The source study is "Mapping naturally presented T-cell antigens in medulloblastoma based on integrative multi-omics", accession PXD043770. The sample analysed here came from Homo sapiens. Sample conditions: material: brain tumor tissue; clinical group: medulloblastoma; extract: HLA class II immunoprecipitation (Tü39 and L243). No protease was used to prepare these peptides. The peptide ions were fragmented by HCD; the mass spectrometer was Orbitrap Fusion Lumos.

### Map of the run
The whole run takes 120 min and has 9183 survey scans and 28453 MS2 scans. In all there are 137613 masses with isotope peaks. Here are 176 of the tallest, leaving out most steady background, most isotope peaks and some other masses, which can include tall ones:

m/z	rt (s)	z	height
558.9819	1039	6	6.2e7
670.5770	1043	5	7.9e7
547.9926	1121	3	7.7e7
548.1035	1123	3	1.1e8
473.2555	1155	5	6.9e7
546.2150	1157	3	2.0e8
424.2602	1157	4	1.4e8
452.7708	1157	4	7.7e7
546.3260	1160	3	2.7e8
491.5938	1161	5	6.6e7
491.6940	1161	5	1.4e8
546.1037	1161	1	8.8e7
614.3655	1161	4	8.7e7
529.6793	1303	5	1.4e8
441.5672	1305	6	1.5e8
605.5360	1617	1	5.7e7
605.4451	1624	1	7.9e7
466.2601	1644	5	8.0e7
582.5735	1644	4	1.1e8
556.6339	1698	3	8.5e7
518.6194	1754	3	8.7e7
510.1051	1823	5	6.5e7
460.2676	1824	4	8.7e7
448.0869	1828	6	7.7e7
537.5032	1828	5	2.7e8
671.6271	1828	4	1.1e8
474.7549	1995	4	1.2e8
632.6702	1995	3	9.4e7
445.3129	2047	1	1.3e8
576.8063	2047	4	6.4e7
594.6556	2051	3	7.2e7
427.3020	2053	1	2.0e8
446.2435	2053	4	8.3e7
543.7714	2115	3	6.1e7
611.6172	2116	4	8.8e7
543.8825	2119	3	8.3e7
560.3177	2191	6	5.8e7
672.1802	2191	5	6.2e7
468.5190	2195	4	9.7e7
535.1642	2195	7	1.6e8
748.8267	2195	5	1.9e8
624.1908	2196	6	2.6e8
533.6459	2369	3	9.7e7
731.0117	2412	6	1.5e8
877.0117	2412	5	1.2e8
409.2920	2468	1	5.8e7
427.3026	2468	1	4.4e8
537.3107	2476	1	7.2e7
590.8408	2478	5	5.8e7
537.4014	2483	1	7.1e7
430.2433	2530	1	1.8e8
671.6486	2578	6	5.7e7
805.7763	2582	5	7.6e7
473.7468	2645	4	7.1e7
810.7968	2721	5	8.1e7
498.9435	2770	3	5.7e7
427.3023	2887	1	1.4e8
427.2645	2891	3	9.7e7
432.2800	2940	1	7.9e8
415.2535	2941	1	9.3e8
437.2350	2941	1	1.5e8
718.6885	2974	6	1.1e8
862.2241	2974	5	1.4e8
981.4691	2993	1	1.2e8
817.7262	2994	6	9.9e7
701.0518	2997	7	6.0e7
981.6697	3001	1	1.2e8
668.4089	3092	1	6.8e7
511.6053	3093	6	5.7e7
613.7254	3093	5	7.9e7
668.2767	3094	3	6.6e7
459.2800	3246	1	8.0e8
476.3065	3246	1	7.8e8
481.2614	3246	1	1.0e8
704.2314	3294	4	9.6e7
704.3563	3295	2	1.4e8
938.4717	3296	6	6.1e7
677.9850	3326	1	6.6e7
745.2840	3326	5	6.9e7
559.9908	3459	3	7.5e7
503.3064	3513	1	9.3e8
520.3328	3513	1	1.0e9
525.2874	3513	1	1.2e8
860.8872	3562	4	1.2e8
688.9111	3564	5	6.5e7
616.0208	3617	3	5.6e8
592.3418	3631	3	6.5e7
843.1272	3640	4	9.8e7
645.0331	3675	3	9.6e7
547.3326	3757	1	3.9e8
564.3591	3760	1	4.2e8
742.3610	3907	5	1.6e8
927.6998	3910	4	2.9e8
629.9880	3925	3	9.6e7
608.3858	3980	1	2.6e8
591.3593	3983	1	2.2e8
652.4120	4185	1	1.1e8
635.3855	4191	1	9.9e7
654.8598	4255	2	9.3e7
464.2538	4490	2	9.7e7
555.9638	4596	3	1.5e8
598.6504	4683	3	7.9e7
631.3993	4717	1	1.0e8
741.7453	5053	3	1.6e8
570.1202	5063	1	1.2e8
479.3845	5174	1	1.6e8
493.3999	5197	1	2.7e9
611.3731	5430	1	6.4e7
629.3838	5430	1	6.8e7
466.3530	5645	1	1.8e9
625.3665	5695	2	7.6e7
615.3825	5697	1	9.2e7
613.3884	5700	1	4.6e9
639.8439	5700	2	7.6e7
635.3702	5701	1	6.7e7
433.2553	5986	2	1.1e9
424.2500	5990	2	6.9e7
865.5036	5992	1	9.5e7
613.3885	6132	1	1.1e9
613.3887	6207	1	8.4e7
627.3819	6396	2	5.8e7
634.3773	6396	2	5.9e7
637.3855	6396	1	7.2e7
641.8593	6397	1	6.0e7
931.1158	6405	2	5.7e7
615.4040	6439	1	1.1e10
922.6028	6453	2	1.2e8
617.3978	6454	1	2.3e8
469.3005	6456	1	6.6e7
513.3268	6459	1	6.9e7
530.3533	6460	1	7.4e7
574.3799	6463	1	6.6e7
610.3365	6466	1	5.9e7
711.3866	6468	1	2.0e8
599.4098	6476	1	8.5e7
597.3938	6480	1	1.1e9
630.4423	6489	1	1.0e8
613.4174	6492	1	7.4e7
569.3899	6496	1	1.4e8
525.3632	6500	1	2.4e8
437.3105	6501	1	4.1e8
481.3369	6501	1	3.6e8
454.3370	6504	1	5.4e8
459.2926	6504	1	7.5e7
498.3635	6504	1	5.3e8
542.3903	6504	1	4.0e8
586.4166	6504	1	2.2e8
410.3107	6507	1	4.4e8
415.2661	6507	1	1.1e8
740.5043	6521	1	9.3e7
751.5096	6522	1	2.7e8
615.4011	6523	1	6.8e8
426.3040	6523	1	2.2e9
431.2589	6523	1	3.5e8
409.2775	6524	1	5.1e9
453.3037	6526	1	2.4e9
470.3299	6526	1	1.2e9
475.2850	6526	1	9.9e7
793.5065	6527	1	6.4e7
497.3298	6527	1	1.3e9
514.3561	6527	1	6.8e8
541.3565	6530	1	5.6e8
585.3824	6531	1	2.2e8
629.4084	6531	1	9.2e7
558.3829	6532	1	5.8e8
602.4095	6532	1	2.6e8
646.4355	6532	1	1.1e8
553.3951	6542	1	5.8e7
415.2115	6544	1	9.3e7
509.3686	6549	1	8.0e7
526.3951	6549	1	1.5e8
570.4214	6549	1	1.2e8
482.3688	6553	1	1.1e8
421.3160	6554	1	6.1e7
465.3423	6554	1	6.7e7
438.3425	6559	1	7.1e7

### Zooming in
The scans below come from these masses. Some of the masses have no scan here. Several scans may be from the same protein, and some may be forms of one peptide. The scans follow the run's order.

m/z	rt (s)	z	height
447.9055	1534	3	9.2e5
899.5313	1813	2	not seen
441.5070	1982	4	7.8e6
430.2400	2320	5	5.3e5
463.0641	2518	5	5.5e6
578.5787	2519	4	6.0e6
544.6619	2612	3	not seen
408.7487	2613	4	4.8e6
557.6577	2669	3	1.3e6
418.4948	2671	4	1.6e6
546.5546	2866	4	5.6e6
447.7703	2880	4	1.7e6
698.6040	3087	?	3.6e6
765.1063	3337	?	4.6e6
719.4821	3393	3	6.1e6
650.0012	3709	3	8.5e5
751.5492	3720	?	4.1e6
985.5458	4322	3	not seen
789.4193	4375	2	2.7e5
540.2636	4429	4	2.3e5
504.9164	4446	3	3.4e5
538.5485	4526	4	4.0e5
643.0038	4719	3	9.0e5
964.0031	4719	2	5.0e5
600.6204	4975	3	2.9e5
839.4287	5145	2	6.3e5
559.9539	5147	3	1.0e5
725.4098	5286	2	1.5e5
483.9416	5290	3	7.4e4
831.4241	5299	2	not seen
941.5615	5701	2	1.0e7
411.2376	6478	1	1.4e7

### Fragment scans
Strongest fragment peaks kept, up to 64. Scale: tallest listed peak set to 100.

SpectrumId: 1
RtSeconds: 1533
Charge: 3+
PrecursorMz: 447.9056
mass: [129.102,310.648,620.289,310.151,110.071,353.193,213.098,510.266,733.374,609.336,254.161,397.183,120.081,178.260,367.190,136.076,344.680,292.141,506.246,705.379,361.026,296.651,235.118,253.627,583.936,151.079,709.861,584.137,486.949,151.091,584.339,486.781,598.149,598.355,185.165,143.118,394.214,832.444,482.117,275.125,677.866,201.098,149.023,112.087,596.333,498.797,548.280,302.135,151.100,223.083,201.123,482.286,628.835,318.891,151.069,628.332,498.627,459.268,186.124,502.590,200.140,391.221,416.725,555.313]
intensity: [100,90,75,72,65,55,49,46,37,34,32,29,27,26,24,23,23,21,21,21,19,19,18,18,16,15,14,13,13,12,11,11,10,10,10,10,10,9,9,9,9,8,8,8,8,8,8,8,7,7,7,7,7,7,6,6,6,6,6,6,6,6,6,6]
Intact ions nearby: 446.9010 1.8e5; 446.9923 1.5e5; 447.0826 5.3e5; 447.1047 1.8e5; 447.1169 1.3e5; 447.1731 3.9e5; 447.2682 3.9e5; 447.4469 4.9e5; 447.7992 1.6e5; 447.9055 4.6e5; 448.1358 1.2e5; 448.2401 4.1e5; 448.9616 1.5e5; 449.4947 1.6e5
Ions assigned:
b5²⁺: 310.648
b5: 620.289
y3: 310.151
H immonium: 110.071
y2: 213.098
y5: 510.266
b6: 733.374
y6: 609.336
b2: 254.161
y4: 397.183
b6²⁺: 367.190
y3-H2O: 292.141
b4: 506.246
a6: 705.379
int. PH: 235.118
b4²⁺: 253.627
b7: 832.444
R-NH3 immonium: 112.087
b5-NH3²⁺: 302.135
int. IS: 201.123
b3: 391.221
b7²⁺: 416.725
Putative peptide: RPHDNIVISPHG (prob. 99%)
Source protein: Glia-derived nexin (SERPINE2, P07093)

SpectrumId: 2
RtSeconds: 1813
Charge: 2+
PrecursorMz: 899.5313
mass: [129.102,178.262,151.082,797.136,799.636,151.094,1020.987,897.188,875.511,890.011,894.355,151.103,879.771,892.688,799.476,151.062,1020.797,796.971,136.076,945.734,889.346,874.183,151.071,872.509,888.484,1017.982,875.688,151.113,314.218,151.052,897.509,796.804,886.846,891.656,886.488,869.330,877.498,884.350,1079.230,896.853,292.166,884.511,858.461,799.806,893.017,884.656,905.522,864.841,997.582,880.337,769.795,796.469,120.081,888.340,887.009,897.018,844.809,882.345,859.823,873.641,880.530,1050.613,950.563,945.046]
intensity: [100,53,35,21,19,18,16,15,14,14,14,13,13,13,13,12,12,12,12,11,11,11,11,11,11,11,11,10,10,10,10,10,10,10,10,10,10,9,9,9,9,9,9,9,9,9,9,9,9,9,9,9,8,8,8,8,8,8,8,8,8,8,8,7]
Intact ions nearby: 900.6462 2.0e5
Ions assigned: none
Putative peptide: no peptide assigned

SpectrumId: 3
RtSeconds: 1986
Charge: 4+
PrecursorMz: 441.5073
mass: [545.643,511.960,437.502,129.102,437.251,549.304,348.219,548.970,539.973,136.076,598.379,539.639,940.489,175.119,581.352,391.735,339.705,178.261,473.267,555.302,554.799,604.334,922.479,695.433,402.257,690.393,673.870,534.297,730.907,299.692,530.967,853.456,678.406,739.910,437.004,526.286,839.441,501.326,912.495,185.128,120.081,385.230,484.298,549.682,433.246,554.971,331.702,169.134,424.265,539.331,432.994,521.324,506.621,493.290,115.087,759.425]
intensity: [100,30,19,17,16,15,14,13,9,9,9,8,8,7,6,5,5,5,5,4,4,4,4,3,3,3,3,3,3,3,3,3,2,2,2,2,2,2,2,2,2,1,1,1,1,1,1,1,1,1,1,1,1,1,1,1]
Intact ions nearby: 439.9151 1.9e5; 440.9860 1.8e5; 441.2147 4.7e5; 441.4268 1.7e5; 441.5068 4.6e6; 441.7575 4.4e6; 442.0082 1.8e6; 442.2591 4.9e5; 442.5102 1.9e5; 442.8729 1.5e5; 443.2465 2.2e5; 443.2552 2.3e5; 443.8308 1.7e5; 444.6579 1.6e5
Ions assigned:
y14³⁺: 545.643
y13³⁺: 511.960
precursor-NH3⁴⁺ iso1: 437.502
precursor-NH3⁴⁺: 437.251
y6²⁺: 348.219
Y immonium: 136.076
y5: 598.379
y1: 175.119
y5-NH3: 581.352
y7²⁺: 391.735
y6-NH3²⁺: 339.705
y8²⁺: 473.267
y9²⁺ iso1: 555.302
y9²⁺: 554.799
y10²⁺: 604.334
y6: 695.433
y3: 402.257
y11-NH3²⁺: 673.870
y5²⁺: 299.692
y6-NH3: 678.406
precursor-H2O⁴⁺: 437.004
b9-NH3²⁺: 526.286
y4: 501.326
y3-NH3: 385.230
y4-NH3: 484.298
int. PVAR: 424.265
b5-NH3: 539.331
Putative peptide: KTGIRVYYSPPVARR (prob. 99%)
Source protein: Microtubule cross-linking factor 2 (MTCL2, O94964)

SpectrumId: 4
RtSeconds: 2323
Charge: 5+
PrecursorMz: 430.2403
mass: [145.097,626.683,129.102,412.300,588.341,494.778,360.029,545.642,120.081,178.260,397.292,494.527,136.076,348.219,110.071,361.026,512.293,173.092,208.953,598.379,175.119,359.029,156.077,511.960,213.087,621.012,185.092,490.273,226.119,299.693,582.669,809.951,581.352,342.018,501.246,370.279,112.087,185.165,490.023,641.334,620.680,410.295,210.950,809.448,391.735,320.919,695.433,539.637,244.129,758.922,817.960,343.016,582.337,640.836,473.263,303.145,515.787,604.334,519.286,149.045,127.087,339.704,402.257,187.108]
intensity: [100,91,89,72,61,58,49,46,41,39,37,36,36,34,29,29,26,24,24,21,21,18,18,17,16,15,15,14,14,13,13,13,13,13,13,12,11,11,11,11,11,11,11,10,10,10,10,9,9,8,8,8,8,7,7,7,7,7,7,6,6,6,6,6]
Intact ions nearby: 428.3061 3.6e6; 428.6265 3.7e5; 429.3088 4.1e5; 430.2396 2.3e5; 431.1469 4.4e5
Relative to scan 3, the neutral mass is about 384.17 Da heavier. The peaks in common include scan 3's y5²⁺, y6, y6²⁺, y7²⁺, y8²⁺, y10²⁺, y13³⁺ and y14³⁺.
Ions assigned:
a2: 145.097
y16³⁺: 626.683
y15³⁺: 588.341
y14³⁺: 545.642
Y immonium: 136.076
y6²⁺: 348.219
y13³⁺ iso1: 512.293
b2: 173.092
y5: 598.379
y1: 175.119
y13³⁺: 511.960
y5²⁺: 299.693
y14-NH3²⁺ iso1: 809.951
y5-NH3: 581.352
R-NH3 immonium: 112.087
y14-NH3²⁺: 809.448
y7²⁺: 391.735
y6: 695.433
y13-NH3²⁺: 758.922
y14²⁺: 817.960
y8²⁺: 473.263
y10²⁺: 604.334
y6-NH3²⁺: 339.704
y3: 402.257
Putative peptide: TAPDKTGIRVYYSPPVARR (prob. 99%)
Source protein: Microtubule cross-linking factor 2 (MTCL2, O94964)

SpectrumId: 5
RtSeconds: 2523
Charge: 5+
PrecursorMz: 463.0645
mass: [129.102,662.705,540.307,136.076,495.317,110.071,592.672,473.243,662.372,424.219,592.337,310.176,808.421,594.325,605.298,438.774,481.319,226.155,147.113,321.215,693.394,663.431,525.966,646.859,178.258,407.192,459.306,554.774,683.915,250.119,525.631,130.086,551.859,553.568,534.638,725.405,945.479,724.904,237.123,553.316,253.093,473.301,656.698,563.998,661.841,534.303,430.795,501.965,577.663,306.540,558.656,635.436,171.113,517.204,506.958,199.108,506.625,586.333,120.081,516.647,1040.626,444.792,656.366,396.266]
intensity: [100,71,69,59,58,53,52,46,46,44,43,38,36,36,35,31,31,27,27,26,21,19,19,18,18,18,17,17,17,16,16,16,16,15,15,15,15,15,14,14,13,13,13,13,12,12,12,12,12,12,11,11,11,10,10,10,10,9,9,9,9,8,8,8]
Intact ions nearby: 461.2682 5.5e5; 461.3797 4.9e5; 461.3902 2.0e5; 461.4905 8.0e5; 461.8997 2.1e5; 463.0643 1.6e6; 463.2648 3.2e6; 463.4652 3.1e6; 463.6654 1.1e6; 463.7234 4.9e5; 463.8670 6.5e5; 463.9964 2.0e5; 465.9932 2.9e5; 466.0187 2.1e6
Ions assigned:
y1-H2O: 129.102
y17³⁺ iso1: 662.705
b14³⁺: 540.307
Y immonium: 136.076
b9²⁺: 495.317
H immonium: 110.071
b16³⁺ iso1: 592.672
y8²⁺: 473.243
y17³⁺: 662.372
y3: 424.219
b16³⁺: 592.337
y2: 310.176
y7: 808.421
y5: 594.325
y10²⁺: 605.298
b8²⁺: 438.774
int. PK: 226.155
y1: 147.113
y6: 693.394
int. PKRPAI: 663.431
y3-NH3: 407.192
y9²⁺: 554.774
b12²⁺: 683.915
y1-NH3: 130.086
b10²⁺: 551.859
y8: 945.479
int. HD: 253.093
y11²⁺: 661.841
b13³⁺: 501.965
a2: 171.113
int. TYHD: 517.204
b2: 199.108
Putative peptide: TPKPKRPAILTYHDVGLNYK (prob. 99%)
Source protein: Protein NDRG2 (NDRG2, Q9UN36)

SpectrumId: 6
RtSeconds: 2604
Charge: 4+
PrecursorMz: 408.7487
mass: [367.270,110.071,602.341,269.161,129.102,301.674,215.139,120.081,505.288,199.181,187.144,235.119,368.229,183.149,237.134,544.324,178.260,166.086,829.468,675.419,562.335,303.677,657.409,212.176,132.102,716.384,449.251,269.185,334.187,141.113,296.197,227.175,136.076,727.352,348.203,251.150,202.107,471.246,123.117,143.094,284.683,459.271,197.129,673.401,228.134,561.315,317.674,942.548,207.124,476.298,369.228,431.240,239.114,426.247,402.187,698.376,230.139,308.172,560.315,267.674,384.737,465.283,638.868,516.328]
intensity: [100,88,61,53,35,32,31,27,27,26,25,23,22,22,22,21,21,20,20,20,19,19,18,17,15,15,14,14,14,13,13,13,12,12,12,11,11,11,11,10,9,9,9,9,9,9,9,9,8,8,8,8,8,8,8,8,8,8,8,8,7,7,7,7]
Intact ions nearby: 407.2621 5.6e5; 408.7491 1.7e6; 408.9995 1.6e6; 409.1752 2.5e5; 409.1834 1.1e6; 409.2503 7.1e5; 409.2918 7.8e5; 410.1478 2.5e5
Ions assigned:
H immonium: 110.071
y5: 602.341
y2: 269.161
y5²⁺: 301.674
y4: 505.288
y3: 368.229
y7: 829.468
int. PIHTII: 675.419
int. PIHTI: 562.335
y1: 132.102
y6: 716.384
int. PIHT: 449.251
int. PHV: 334.187
int. PIH: 348.203
y2-H2O: 251.150
int. PHVH: 471.246
b4-NH3: 459.271
b6-NH3: 673.401
y8: 942.548
b4: 476.298
b4-NH3²⁺: 230.139
b5-NH3: 560.315
int. IHTI: 465.283
Putative peptide: KPIHTIILNPHVHL (prob. 99%)
Source protein: Calcium/calmodulin-dependent protein kinase type II subunit delta (CAMK2D, Q13557)

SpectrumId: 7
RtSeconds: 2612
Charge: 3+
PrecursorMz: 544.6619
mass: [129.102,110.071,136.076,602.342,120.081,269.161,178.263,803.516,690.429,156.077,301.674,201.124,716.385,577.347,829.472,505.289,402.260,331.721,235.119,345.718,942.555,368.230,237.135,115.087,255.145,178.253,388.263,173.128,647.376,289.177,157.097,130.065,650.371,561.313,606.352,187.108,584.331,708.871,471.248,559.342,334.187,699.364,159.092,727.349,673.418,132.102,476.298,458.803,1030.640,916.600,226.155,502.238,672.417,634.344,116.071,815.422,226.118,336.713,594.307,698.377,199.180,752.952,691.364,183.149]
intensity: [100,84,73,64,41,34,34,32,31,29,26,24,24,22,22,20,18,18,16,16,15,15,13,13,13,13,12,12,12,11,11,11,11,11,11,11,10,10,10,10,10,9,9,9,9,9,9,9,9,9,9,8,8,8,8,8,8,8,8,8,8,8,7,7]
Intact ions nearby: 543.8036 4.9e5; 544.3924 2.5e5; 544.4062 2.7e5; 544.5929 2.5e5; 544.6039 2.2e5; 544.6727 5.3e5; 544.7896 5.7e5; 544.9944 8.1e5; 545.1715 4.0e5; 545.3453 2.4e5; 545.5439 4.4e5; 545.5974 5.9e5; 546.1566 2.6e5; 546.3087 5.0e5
The same neutral mass as scan 6, in a different charge state and at about the same time. The peaks in common include that scan's y2, y3, y4, y5, y5²⁺, y6, y7 and y8.
Ions assigned:
H immonium: 110.071
y5: 602.342
y2: 269.161
b7: 803.516
b6: 690.429
y5²⁺: 301.674
y6: 716.385
b5: 577.347
y7: 829.472
y4: 505.289
b7²⁺: 402.260
int. PH: 235.119
b6²⁺: 345.718
y8: 942.555
y3: 368.230
int. HV: 237.135
y11²⁺: 647.376
b5²⁺: 289.177
int. PHVH: 471.248
b5-H2O: 559.342
int. PHV: 334.187
y6-NH3: 699.364
y1: 132.102
b4: 476.298
b8²⁺: 458.803
b9: 1030.640
b8: 916.600
b2: 226.155
b6-H2O: 672.417
b6-H2O²⁺: 336.713
Putative peptide: KPIHTIILNPHVHL (prob. 99%)
Source protein: Calcium/calmodulin-dependent protein kinase type II subunit delta (CAMK2D, Q13557)

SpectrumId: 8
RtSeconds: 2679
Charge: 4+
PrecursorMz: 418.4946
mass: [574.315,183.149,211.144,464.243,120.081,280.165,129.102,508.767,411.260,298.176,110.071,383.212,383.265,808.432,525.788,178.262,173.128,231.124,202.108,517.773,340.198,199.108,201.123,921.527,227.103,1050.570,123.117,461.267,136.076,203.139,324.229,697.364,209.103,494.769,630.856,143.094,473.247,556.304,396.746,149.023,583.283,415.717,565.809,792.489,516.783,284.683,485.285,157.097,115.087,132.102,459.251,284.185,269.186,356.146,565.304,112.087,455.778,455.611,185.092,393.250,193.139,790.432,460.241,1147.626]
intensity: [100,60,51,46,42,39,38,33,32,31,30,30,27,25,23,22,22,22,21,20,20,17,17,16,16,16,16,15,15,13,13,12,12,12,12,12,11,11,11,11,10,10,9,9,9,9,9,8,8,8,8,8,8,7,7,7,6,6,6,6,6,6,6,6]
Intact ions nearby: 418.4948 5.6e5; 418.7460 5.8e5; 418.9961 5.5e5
Ions assigned:
y10²⁺: 574.315
int. PL-CO: 183.149
int. PL: 211.144
b3-H2O: 280.165
b4: 411.260
b3: 298.176
H immonium: 110.071
y10³⁺: 383.212
a4: 383.265
y9²⁺: 525.788
a2: 173.128
y3: 340.198
int. PE-CO: 199.108
b2: 201.123
y8: 921.527
int. PE: 227.103
y9: 1050.570
y8²⁺: 461.267
y2: 203.139
int. PLL: 324.229
int. HA: 209.103
y11²⁺: 630.856
y7²⁺: 396.746
int. PEEAR: 583.283
y7: 792.489
y9-H2O²⁺: 516.783
int. SP-CO: 157.097
y1: 132.102
int. PEE: 356.146
y10-H2O²⁺: 565.304
R-NH3 immonium: 112.087
int. SP: 185.092
b4-H2O: 393.250
y10: 1147.626
Putative peptide: LSPLLPEEARPKHAL (prob. 99%)
Source protein: Seizure 6-like protein (SEZ6L, Q9BYH1)

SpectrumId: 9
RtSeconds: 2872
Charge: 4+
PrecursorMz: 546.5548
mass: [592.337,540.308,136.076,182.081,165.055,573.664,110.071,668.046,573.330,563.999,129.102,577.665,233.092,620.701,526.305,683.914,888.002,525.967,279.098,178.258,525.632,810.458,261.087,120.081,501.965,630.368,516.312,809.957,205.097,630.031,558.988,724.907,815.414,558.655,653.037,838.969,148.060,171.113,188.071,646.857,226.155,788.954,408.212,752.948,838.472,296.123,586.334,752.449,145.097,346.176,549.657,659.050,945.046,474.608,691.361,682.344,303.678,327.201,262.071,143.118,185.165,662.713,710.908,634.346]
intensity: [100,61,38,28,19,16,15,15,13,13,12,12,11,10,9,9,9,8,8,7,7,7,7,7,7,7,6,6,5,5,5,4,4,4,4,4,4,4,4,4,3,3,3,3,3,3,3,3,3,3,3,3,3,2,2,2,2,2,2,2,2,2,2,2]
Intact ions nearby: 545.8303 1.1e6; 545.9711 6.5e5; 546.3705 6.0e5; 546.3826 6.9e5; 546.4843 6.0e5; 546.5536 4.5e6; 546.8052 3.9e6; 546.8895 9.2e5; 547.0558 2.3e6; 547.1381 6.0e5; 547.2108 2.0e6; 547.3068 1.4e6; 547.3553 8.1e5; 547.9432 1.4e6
Against scan 5, this peptide measures about 128.10 Da lighter. The peaks in common include that scan's b12²⁺, b13³⁺, b14³⁺ and b16³⁺. Shifted by that mass: scan 5's y2 to 182.081 (y1 here), y3 to 296.123 (y2 here).
Ions assigned:
b16³⁺: 592.337
b14³⁺: 540.308
Y immonium: 136.076
y1: 182.081
b15³⁺ iso1: 573.664
H immonium: 110.071
b18³⁺: 668.046
b15³⁺: 573.330
b12²⁺: 683.914
b16²⁺: 888.002
y2-NH3: 279.098
b14²⁺ iso1: 810.458
b13³⁺: 501.965
b17³⁺ iso1: 630.368
b14²⁺: 809.957
b17³⁺: 630.031
a2: 171.113
int. PK: 226.155
b13²⁺ iso1: 752.948
y2: 296.123
b13²⁺: 752.449
b3: 327.201
Putative peptide: TPKPKRPAILTYHDVGLNY (prob. 90%)
Source protein: Protein NDRG2 (NDRG2, Q9UN36)

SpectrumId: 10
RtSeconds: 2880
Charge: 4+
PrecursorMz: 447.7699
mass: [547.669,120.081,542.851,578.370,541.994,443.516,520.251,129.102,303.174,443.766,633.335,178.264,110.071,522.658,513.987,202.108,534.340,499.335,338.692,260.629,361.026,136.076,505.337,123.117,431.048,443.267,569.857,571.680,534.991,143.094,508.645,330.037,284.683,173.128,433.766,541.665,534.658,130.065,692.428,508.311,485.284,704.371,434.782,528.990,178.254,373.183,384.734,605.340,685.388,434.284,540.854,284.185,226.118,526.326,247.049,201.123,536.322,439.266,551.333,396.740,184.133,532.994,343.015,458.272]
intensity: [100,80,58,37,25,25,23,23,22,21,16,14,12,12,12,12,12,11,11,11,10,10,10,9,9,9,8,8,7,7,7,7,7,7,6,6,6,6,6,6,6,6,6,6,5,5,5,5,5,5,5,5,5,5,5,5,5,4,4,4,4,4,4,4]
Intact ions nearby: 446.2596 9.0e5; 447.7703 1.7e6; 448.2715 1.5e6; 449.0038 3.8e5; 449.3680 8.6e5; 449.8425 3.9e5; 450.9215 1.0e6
Ions assigned:
y15³⁺: 547.669
F immonium: 120.081
y10²⁺: 542.851
y11²⁺: 578.370
precursor-NH3⁴⁺: 443.516
b4: 520.251
precursor-NH3⁴⁺ iso1: 443.766
b5: 633.335
y14³⁺: 513.987
y10-NH3²⁺: 534.340
y9²⁺: 499.335
b4²⁺: 260.629
precursor-H2O⁴⁺: 443.267
y11-NH3²⁺: 569.857
b15³⁺: 571.680
int. SI-CO: 173.128
y13²⁺: 692.428
b6: 704.371
y8-NH3²⁺ iso1: 434.782
int. TRD: 373.183
a5: 605.340
y8-NH3²⁺: 434.284
int. SI: 201.123
Putative peptide: FTRDLASIARLRIAKG (prob. 99%)
Source protein: Thrombospondin-1 (THBS1, P07996)

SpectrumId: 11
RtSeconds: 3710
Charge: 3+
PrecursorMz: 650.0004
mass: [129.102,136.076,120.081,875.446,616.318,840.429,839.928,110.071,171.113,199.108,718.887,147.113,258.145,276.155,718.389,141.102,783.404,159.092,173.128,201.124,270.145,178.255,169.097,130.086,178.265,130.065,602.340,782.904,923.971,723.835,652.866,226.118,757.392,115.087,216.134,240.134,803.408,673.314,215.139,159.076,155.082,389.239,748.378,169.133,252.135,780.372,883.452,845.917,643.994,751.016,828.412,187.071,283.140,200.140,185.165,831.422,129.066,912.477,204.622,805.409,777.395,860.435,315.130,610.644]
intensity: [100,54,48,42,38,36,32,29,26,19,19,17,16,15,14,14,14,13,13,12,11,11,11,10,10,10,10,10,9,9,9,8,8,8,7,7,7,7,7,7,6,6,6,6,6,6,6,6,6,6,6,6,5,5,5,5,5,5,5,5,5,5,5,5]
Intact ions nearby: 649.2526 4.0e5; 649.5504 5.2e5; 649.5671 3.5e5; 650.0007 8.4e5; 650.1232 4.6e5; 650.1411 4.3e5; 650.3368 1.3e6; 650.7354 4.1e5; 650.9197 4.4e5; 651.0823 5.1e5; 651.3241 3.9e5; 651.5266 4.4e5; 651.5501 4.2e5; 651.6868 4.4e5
Ions assigned:
y1-H2O: 129.102
F immonium: 120.081
y15²⁺: 875.446
y16³⁺: 616.318
y14²⁺ iso1: 840.429
y14²⁺: 839.928
a2: 171.113
b2: 199.108
y12²⁺ iso1: 718.887
y1: 147.113
y2-H2O: 258.145
y2: 276.155
y12²⁺: 718.389
y13²⁺ iso1: 783.404
b3: 270.145
y1-NH3: 130.086
y10²⁺: 602.340
y13²⁺: 782.904
y16²⁺: 923.971
b13²⁺: 723.835
y11²⁺: 652.866
y3: 389.239
b3-H2O: 252.135
precursor-H2O³⁺: 643.994
b15-NH3²⁺: 828.412
int. PAN: 283.140
y14-NH3²⁺: 831.422
int. ANE: 315.130
Putative peptide: TPANEMTPTRFAEIIEK (prob. 99%)
Source protein: Cytosol aminopeptidase (LAP3, P28838)

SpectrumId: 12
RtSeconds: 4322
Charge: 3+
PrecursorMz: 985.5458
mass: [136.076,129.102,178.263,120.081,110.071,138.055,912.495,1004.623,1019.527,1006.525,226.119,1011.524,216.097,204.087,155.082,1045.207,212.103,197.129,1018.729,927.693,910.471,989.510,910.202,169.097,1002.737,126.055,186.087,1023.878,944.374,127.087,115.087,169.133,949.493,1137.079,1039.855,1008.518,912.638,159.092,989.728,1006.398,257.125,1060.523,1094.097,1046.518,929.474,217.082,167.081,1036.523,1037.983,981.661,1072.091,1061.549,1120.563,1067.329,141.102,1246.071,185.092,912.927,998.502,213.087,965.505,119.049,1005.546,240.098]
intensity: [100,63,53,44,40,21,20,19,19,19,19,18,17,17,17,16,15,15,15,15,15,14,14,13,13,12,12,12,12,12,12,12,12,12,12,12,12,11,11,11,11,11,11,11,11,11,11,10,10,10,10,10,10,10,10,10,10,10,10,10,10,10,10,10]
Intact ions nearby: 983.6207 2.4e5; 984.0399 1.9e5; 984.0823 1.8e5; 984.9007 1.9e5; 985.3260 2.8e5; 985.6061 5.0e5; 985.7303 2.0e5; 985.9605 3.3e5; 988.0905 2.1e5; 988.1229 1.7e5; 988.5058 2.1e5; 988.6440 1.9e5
Ions assigned: none
Putative peptide: unidentified

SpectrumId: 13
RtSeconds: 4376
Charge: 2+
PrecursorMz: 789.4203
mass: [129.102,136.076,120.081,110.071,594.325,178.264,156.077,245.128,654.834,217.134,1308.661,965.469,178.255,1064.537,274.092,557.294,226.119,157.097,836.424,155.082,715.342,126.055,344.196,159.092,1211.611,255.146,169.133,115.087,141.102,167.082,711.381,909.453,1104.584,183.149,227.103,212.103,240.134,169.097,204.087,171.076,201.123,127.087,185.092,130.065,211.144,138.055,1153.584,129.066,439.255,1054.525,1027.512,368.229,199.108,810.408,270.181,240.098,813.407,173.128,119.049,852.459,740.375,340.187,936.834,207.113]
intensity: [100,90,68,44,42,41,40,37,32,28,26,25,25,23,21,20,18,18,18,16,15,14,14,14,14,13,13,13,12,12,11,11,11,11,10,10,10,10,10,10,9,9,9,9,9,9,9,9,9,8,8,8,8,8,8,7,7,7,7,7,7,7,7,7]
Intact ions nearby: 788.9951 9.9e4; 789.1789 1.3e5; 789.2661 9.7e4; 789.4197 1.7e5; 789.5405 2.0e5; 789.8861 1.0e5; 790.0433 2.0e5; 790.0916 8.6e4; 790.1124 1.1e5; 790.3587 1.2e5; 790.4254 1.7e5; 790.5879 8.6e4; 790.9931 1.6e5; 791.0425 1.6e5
Ions assigned:
a2: 129.102
F immonium: 120.081
H immonium: 110.071
y5: 594.325
y1: 156.077
int. PF: 245.128
y11²⁺: 654.834
int. PF-CO: 217.134
y11: 1308.661
y8: 965.469
y9: 1064.537
int. QP: 226.119
b2: 157.097
y7: 836.424
int. PFVENQ: 715.342
int. PFV: 344.196
y10: 1211.611
y2: 255.146
y12²⁺: 711.381
int. LP-CO: 183.149
int. PE: 227.103
int. LP: 211.144
int. PELV: 439.255
y3: 368.229
int. PE-CO: 199.108
b3: 270.181
int. PEL: 340.187
Putative peptide: GVLPFVENQPELVH (prob. 99%)
Source protein: Ankyrin repeat domain-containing protein 46 (ANKRD46, Q86W74)

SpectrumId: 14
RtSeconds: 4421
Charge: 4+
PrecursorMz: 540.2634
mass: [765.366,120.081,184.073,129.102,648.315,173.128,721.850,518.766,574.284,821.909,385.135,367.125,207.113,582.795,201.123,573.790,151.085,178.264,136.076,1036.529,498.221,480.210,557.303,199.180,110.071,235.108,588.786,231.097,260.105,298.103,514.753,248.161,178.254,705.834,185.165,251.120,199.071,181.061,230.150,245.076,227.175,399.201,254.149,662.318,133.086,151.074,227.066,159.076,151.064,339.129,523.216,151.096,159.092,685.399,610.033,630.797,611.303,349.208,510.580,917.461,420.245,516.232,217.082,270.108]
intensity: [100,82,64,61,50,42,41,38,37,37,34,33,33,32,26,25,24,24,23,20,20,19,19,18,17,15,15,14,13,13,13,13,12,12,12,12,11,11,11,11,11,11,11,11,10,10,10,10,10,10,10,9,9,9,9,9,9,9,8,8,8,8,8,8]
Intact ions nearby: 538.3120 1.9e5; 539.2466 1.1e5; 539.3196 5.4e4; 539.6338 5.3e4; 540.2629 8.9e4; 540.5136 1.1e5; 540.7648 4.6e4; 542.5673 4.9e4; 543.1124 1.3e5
Ions assigned:
y13²⁺: 765.366
F immonium: 120.081
y11²⁺: 648.315
int. SL-CO: 173.128
y12²⁺: 721.850
y9²⁺: 518.766
y10-NH3²⁺: 574.284
y14²⁺: 821.909
b4-H2O: 385.135
int. SF-CO: 207.113
y10²⁺: 582.795
int. SL: 201.123
y10-H2O²⁺: 573.790
Y immonium: 136.076
y9: 1036.529
b5-H2O: 498.221
y5: 557.303
int. LL-CO: 199.180
H immonium: 110.071
int. SF: 235.108
int. MQ: 260.105
b3-H2O: 298.103
y2: 248.161
y2-H2O: 230.150
b2: 245.076
int. LL: 227.175
b2-H2O: 227.066
int. AS: 159.076
y6: 685.399
b6-H2O: 611.303
y3: 349.208
y13³⁺: 510.580
y4: 420.245
b5: 516.232
a2: 217.082
Putative peptide: EDASLLSFMQGYMKHATKT (prob. 99%)
Source protein: Apolipoprotein C-III (APOC3, P02656)

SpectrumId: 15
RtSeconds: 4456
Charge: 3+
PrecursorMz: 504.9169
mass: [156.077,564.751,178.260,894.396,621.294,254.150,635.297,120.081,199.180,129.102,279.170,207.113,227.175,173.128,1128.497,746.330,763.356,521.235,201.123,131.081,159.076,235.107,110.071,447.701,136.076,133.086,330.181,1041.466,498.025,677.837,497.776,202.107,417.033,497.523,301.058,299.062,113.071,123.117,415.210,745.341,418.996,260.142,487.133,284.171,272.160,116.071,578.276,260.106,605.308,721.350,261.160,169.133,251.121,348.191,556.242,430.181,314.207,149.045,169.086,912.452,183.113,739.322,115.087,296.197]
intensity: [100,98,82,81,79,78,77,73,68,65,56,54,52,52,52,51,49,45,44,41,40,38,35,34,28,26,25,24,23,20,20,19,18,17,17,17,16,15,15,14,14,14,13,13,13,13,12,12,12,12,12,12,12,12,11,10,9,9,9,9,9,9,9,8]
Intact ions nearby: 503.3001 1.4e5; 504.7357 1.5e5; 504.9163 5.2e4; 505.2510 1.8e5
Ions assigned:
y1: 156.077
y9²⁺: 564.751
y7: 894.396
y10²⁺: 621.294
b3-H2O: 254.150
y5: 635.297
F immonium: 120.081
int. LL-CO: 199.180
int. SF-CO: 207.113
int. LL: 227.175
int. SL-CO: 173.128
y9: 1128.497
y6-NH3: 746.330
y6: 763.356
y8²⁺: 521.235
int. SL: 201.123
a2: 131.081
b2: 159.076
int. SF: 235.107
H immonium: 110.071
y7²⁺: 447.701
Y immonium: 136.076
int. LSF-H2O: 330.181
y8: 1041.466
y11²⁺: 677.837
y3: 415.210
int. MK: 260.142
y2: 284.171
b3: 272.160
y4: 578.276
int. MQ: 260.106
y12²⁺: 721.350
int. LSF: 348.191
y9-NH3²⁺: 556.242
int. SLL: 314.207
int. SL-H2O: 183.113
int. SLL-H2O: 296.197
Putative peptide: ASLLSFMQGYMKH (prob. 99%)
Source protein: Apolipoprotein C-III (APOC3, P02656)

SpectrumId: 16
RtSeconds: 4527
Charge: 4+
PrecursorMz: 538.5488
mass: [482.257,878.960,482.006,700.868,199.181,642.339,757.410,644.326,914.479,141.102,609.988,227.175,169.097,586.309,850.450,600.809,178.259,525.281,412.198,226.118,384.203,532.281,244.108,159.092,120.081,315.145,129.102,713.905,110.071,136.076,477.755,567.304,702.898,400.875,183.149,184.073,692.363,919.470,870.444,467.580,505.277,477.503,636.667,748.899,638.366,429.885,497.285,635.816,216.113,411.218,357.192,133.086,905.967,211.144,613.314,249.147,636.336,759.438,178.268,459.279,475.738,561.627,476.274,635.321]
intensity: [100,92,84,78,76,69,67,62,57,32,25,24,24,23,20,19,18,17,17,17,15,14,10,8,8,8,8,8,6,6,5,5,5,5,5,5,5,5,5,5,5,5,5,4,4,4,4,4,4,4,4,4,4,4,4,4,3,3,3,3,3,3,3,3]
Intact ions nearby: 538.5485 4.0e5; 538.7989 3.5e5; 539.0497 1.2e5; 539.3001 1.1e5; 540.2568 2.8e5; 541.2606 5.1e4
Ions assigned:
y16⁴⁺ iso1: 482.257
y14²⁺: 878.960
y16⁴⁺: 482.006
y11²⁺: 700.868
a2: 199.181
y16³⁺: 642.339
y12²⁺: 757.410
y10²⁺: 644.326
y15²⁺: 914.479
int. PA-CO: 141.102
y15³⁺: 609.988
b2: 227.175
int. PA: 169.097
y14³⁺: 586.309
y13²⁺: 850.450
y9²⁺: 600.809
int. PAGWI: 525.281
int. PAGW: 412.198
int. PAG: 226.118
y8²⁺: 532.281
int. GW: 244.108
W immonium: 159.092
int. AGW: 315.145
H immonium: 110.071
Y immonium: 136.076
y13³⁺: 567.304
y9³⁺: 400.875
int. LP-CO: 183.149
y14-NH3²⁺: 870.444
y11³⁺: 467.580
y12³⁺: 505.277
y12-NH3²⁺: 748.899
b6: 638.366
y10³⁺: 429.885
y10-NH3²⁺: 635.816
int. GW-CO: 216.113
y6²⁺: 411.218
int. GWI: 357.192
y15-NH3²⁺: 905.967
int. LP: 211.144
y7²⁺: 475.738
int. YRR: 476.274
y10-H2O²⁺: 635.321
Putative peptide: LLPAGWILSHLETYRRPE (prob. 99%)
Source protein: Cytochrome c oxidase subunit 8A, mitochondrial (COX8A, P10176)

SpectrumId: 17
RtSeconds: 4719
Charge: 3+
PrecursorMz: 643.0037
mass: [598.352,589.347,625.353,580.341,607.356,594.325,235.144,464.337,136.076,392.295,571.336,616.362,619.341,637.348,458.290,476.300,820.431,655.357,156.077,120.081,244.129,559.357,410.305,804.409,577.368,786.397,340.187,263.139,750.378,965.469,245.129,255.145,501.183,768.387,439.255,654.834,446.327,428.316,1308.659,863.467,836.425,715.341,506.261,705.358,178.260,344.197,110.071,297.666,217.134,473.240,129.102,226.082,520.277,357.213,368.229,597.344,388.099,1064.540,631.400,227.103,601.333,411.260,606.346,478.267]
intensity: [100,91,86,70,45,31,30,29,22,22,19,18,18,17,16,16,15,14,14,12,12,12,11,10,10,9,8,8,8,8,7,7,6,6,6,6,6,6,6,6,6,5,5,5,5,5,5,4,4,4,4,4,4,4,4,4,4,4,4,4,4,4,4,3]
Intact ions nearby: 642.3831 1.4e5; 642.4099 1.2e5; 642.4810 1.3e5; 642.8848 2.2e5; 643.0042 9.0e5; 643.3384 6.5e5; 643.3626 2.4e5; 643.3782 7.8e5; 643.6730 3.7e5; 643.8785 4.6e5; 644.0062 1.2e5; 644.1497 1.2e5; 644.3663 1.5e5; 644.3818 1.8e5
Relative to scan 13, the neutral mass is about 349.16 Da heavier. Shared peaks include that scan's y2, y3, y5, y7, y8, y9, y11 and y11²⁺. Shifted by that mass: scan 13's b2 to 506.261 (b5 here), b3 to 619.341 (b6 here).
Ions assigned:
y5: 594.325
a2: 235.144
Y immonium: 136.076
b6: 619.341
y1: 156.077
F immonium: 120.081
int. VSG: 244.129
int. PEL: 340.187
b2: 263.139
y8: 965.469
b2-H2O: 245.129
y2: 255.145
int. PELV: 439.255
y11²⁺: 654.834
y11: 1308.659
b8: 863.467
y7: 836.425
int. PFVENQ: 715.341
b5: 506.261
y6-NH3: 705.358
int. PFV: 344.197
H immonium: 110.071
y5²⁺: 297.666
int. PFVE: 473.240
int. SGVL: 357.213
y3: 368.229
y9: 1064.540
b6-H2O: 601.333
a5: 478.267
Putative peptide: YVSGVLPFVENQPELVH (prob. 99%)
Source protein: Ankyrin repeat domain-containing protein 46 (ANKRD46, Q86W74)

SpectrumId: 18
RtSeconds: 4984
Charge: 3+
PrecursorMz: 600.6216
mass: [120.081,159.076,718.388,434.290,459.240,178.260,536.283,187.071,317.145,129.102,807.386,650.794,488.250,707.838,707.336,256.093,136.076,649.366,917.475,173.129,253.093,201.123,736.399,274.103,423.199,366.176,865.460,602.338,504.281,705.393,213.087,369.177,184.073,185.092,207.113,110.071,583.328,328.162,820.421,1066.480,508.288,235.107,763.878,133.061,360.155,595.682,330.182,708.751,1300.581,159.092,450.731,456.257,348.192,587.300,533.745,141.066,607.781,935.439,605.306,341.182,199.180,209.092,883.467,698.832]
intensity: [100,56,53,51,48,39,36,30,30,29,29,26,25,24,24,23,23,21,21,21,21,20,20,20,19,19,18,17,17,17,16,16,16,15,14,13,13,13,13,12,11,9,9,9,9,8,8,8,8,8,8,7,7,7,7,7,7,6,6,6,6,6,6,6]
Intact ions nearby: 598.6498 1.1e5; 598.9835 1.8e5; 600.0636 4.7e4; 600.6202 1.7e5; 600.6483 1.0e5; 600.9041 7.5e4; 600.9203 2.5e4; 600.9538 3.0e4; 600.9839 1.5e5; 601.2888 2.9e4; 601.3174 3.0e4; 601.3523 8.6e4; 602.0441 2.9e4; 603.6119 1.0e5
Ions assigned:
F immonium: 120.081
a2: 159.076
b2: 187.071
y7: 807.386
y11²⁺: 650.794
y12²⁺ iso1: 707.838
y12²⁺: 707.336
b3-H2O: 256.093
Y immonium: 136.076
b3: 274.103
b4-H2O: 369.177
H immonium: 110.071
y3: 328.162
y9: 1066.480
y13²⁺: 763.878
int. LSF-H2O: 330.182
y11: 1300.581
y4: 456.257
int. LSF: 348.192
b6: 587.300
y9²⁺: 533.745
y8: 935.439
Putative peptide: DASLLSFMQGYMKHAT (prob. 99%)
Source protein: Apolipoprotein C-III (APOC3, P02656)

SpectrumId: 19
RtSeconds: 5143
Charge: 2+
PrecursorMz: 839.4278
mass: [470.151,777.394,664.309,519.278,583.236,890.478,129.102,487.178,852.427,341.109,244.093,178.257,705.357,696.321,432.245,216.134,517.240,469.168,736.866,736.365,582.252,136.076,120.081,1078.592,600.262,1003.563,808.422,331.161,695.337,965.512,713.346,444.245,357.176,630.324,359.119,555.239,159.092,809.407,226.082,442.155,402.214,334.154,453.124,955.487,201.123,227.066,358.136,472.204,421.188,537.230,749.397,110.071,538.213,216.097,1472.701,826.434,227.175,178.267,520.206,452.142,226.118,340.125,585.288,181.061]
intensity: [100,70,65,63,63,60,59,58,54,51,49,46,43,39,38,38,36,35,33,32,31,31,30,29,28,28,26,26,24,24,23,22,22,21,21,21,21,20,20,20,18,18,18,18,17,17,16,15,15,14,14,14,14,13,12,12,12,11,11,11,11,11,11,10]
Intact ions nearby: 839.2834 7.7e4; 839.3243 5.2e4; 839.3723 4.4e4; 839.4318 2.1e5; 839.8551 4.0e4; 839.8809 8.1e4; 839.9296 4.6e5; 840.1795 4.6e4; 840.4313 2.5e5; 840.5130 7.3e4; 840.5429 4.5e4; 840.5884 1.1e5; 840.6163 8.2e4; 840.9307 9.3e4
Ions assigned:
b4-NH3: 470.151
y5: 519.278
b5-NH3: 583.236
b4: 487.178
y7: 852.427
b3-NH3: 341.109
b2: 244.093
y6: 705.357
b6-NH3: 696.321
y4: 432.245
int. SK: 216.134
int. WSKD: 517.240
b4-H2O: 469.168
b12-H2O²⁺ iso1: 736.866
b12-H2O²⁺: 736.365
b5-H2O: 582.252
F immonium: 120.081
y9: 1078.592
b5: 600.262
b7-H2O: 808.422
int. SKD: 331.161
b6-H2O: 695.337
y8: 965.512
b6: 713.346
int. SKDI: 444.245
int. NEI: 357.176
int. DNE: 359.119
W immonium: 159.092
b7-NH3: 809.407
b2-H2O: 226.082
int. WSK: 402.214
int. FW: 334.154
b8-H2O: 955.487
b2-NH3: 227.066
b3: 358.136
int. DNEI: 472.204
int. FWS: 421.188
a2: 216.097
b12-NH3: 1472.701
b7: 826.434
int. IL: 227.175
b3-H2O: 340.125
Putative peptide: QDNEILIFWSKDIG (prob. 99%)
Source protein: C-reactive protein (CRP, P02741)

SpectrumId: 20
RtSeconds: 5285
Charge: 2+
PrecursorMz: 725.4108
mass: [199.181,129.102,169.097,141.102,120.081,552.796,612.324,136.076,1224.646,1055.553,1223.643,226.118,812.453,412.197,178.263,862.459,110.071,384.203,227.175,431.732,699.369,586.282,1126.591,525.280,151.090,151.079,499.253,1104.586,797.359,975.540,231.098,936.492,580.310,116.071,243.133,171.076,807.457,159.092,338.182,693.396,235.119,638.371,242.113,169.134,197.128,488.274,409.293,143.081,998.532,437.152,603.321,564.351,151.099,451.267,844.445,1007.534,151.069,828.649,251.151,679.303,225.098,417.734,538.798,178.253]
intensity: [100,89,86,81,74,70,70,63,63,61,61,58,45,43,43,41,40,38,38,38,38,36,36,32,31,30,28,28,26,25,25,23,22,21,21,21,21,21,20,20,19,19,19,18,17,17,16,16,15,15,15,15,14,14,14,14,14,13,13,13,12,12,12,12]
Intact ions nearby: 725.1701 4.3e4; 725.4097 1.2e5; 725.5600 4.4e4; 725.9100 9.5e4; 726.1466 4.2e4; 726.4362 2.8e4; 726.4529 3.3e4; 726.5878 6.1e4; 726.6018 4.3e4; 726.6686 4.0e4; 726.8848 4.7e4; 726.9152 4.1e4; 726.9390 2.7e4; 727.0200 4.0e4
Ions assigned:
a2: 199.181
y11²⁺: 612.324
y11 iso1: 1224.646
y9: 1055.553
y11: 1223.643
int. PAG: 226.118
y7: 812.453
int. PAGW: 412.197
H immonium: 110.071
b2: 227.175
y6: 699.369
y5: 586.282
y10: 1126.591
int. PAGWI: 525.280
y4: 499.253
y2-H2O: 231.098
W immonium: 159.092
int. LSH: 338.182
b6: 638.371
y8: 998.532
y11-H2O²⁺: 603.321
int. ILSH: 451.267
Putative peptide: LLPAGWILSHLET (prob. 99%)
Source protein: Cytochrome c oxidase subunit 8A, mitochondrial (COX8A, P10176)

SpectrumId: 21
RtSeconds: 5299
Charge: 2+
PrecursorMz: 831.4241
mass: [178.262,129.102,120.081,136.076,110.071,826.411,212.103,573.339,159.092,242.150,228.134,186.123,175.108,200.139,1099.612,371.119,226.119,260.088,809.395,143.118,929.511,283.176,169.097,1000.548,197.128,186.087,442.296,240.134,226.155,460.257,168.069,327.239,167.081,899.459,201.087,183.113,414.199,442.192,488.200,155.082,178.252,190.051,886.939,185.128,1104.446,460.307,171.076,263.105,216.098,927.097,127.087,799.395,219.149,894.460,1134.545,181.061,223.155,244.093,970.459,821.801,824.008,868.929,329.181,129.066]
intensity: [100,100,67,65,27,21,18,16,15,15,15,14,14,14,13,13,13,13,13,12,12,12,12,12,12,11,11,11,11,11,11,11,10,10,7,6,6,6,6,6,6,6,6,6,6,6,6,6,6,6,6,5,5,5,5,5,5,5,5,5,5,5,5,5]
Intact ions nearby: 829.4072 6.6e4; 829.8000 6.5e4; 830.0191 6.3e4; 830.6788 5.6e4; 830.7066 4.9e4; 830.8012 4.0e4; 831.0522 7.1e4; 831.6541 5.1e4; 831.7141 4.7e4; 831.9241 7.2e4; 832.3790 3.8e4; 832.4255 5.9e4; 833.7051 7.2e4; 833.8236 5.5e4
Ions assigned:
F immonium: 120.081
b6: 573.339
b3: 242.150
y2: 175.108
b11: 1099.612
b9: 929.511
b10: 1000.548
b2: 185.128
Putative peptide: ALGIFAINEAVESGDVG (prob. 90%)
Source protein: Ras GTPase-activating-like protein IQGAP1 (IQGAP1, P46940)

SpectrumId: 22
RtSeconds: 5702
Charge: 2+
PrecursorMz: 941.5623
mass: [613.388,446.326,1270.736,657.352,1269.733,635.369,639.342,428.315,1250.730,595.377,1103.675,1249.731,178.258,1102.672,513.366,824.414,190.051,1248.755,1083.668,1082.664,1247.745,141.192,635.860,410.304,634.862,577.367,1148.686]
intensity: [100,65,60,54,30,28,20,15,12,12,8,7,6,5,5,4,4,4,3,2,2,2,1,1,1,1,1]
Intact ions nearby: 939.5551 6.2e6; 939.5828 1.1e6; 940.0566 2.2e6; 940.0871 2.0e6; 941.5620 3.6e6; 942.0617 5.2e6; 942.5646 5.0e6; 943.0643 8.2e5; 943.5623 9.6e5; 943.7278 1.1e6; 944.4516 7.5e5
Ions assigned: none
Putative peptide: unidentified

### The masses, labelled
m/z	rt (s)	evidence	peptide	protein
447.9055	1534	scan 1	RPHDNIVISPHG	SERPINE2
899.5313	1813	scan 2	unassigned	-
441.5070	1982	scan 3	KTGIRVYYSPPVARR	MTCL2
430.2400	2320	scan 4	TAPDKTGIRVYYSPPVARR	MTCL2
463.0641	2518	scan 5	TPKPKRPAILTYHDVGLNYK	NDRG2
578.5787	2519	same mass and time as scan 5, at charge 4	TPKPKRPAILTYHDVGLNYK	NDRG2
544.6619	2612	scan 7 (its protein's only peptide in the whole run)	KPIHTIILNPHVHL	CAMK2D (rests on one peptide)
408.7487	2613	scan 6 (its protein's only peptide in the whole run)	KPIHTIILNPHVHL	CAMK2D (rests on one peptide)
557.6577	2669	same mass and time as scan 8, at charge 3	LSPLLPEEARPKHAL	SEZ6L
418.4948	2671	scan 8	LSPLLPEEARPKHAL	SEZ6L
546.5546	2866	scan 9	TPKPKRPAILTYHDVGLNY	NDRG2
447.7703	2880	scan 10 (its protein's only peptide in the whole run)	FTRDLASIARLRIAKG	THBS1 (rests on one peptide)
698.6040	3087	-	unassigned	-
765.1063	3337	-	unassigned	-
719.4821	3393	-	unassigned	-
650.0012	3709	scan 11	TPANEMTPTRFAEIIEK	LAP3
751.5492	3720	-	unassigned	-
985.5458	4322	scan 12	unassigned	-
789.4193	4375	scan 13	GVLPFVENQPELVH	ANKRD46
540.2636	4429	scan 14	EDASLLSFMQGYMKHATKT	APOC3
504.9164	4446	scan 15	ASLLSFMQGYMKH	APOC3
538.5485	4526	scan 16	LLPAGWILSHLETYRRPE	COX8A
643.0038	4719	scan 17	YVSGVLPFVENQPELVH	ANKRD46
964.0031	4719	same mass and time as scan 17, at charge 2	YVSGVLPFVENQPELVH	ANKRD46
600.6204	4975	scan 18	DASLLSFMQGYMKHAT	APOC3
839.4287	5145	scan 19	QDNEILIFWSKDIG	CRP
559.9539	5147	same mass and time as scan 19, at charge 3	QDNEILIFWSKDIG	CRP
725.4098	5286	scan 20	LLPAGWILSHLET	COX8A
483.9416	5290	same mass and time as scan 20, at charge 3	LLPAGWILSHLET	COX8A
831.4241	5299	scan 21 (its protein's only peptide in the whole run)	ALGIFAINEAVESGDVG	IQGAP1 (rests on one peptide)
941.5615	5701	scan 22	unassigned	-
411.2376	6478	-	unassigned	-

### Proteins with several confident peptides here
- Scans 3 and 4: 2 peptides of Microtubule cross-linking factor 2 (MTCL2, O94964). These scans cover residues 1243-1261 of its 1661 residues.
- Scans 5 and 9: 2 peptides of Protein NDRG2 (NDRG2, Q9UN36). These scans cover residues 57-76 of its 371 residues.
- Scans 13 and 17: 2 peptides of Ankyrin repeat domain-containing protein 46 (ANKRD46, Q86W74). These scans cover residues 212-228 of its 228 residues.
- Scans 14, 15 and 18: 3 peptides of Apolipoprotein C-III (APOC3, P02656). These scans cover residues 24-42 of its 99 residues.
- Scans 16 and 20: 2 peptides of Cytochrome c oxidase subunit 8A, mitochondrial (COX8A, P10176). These scans cover residues 52-69 of its 69 residues.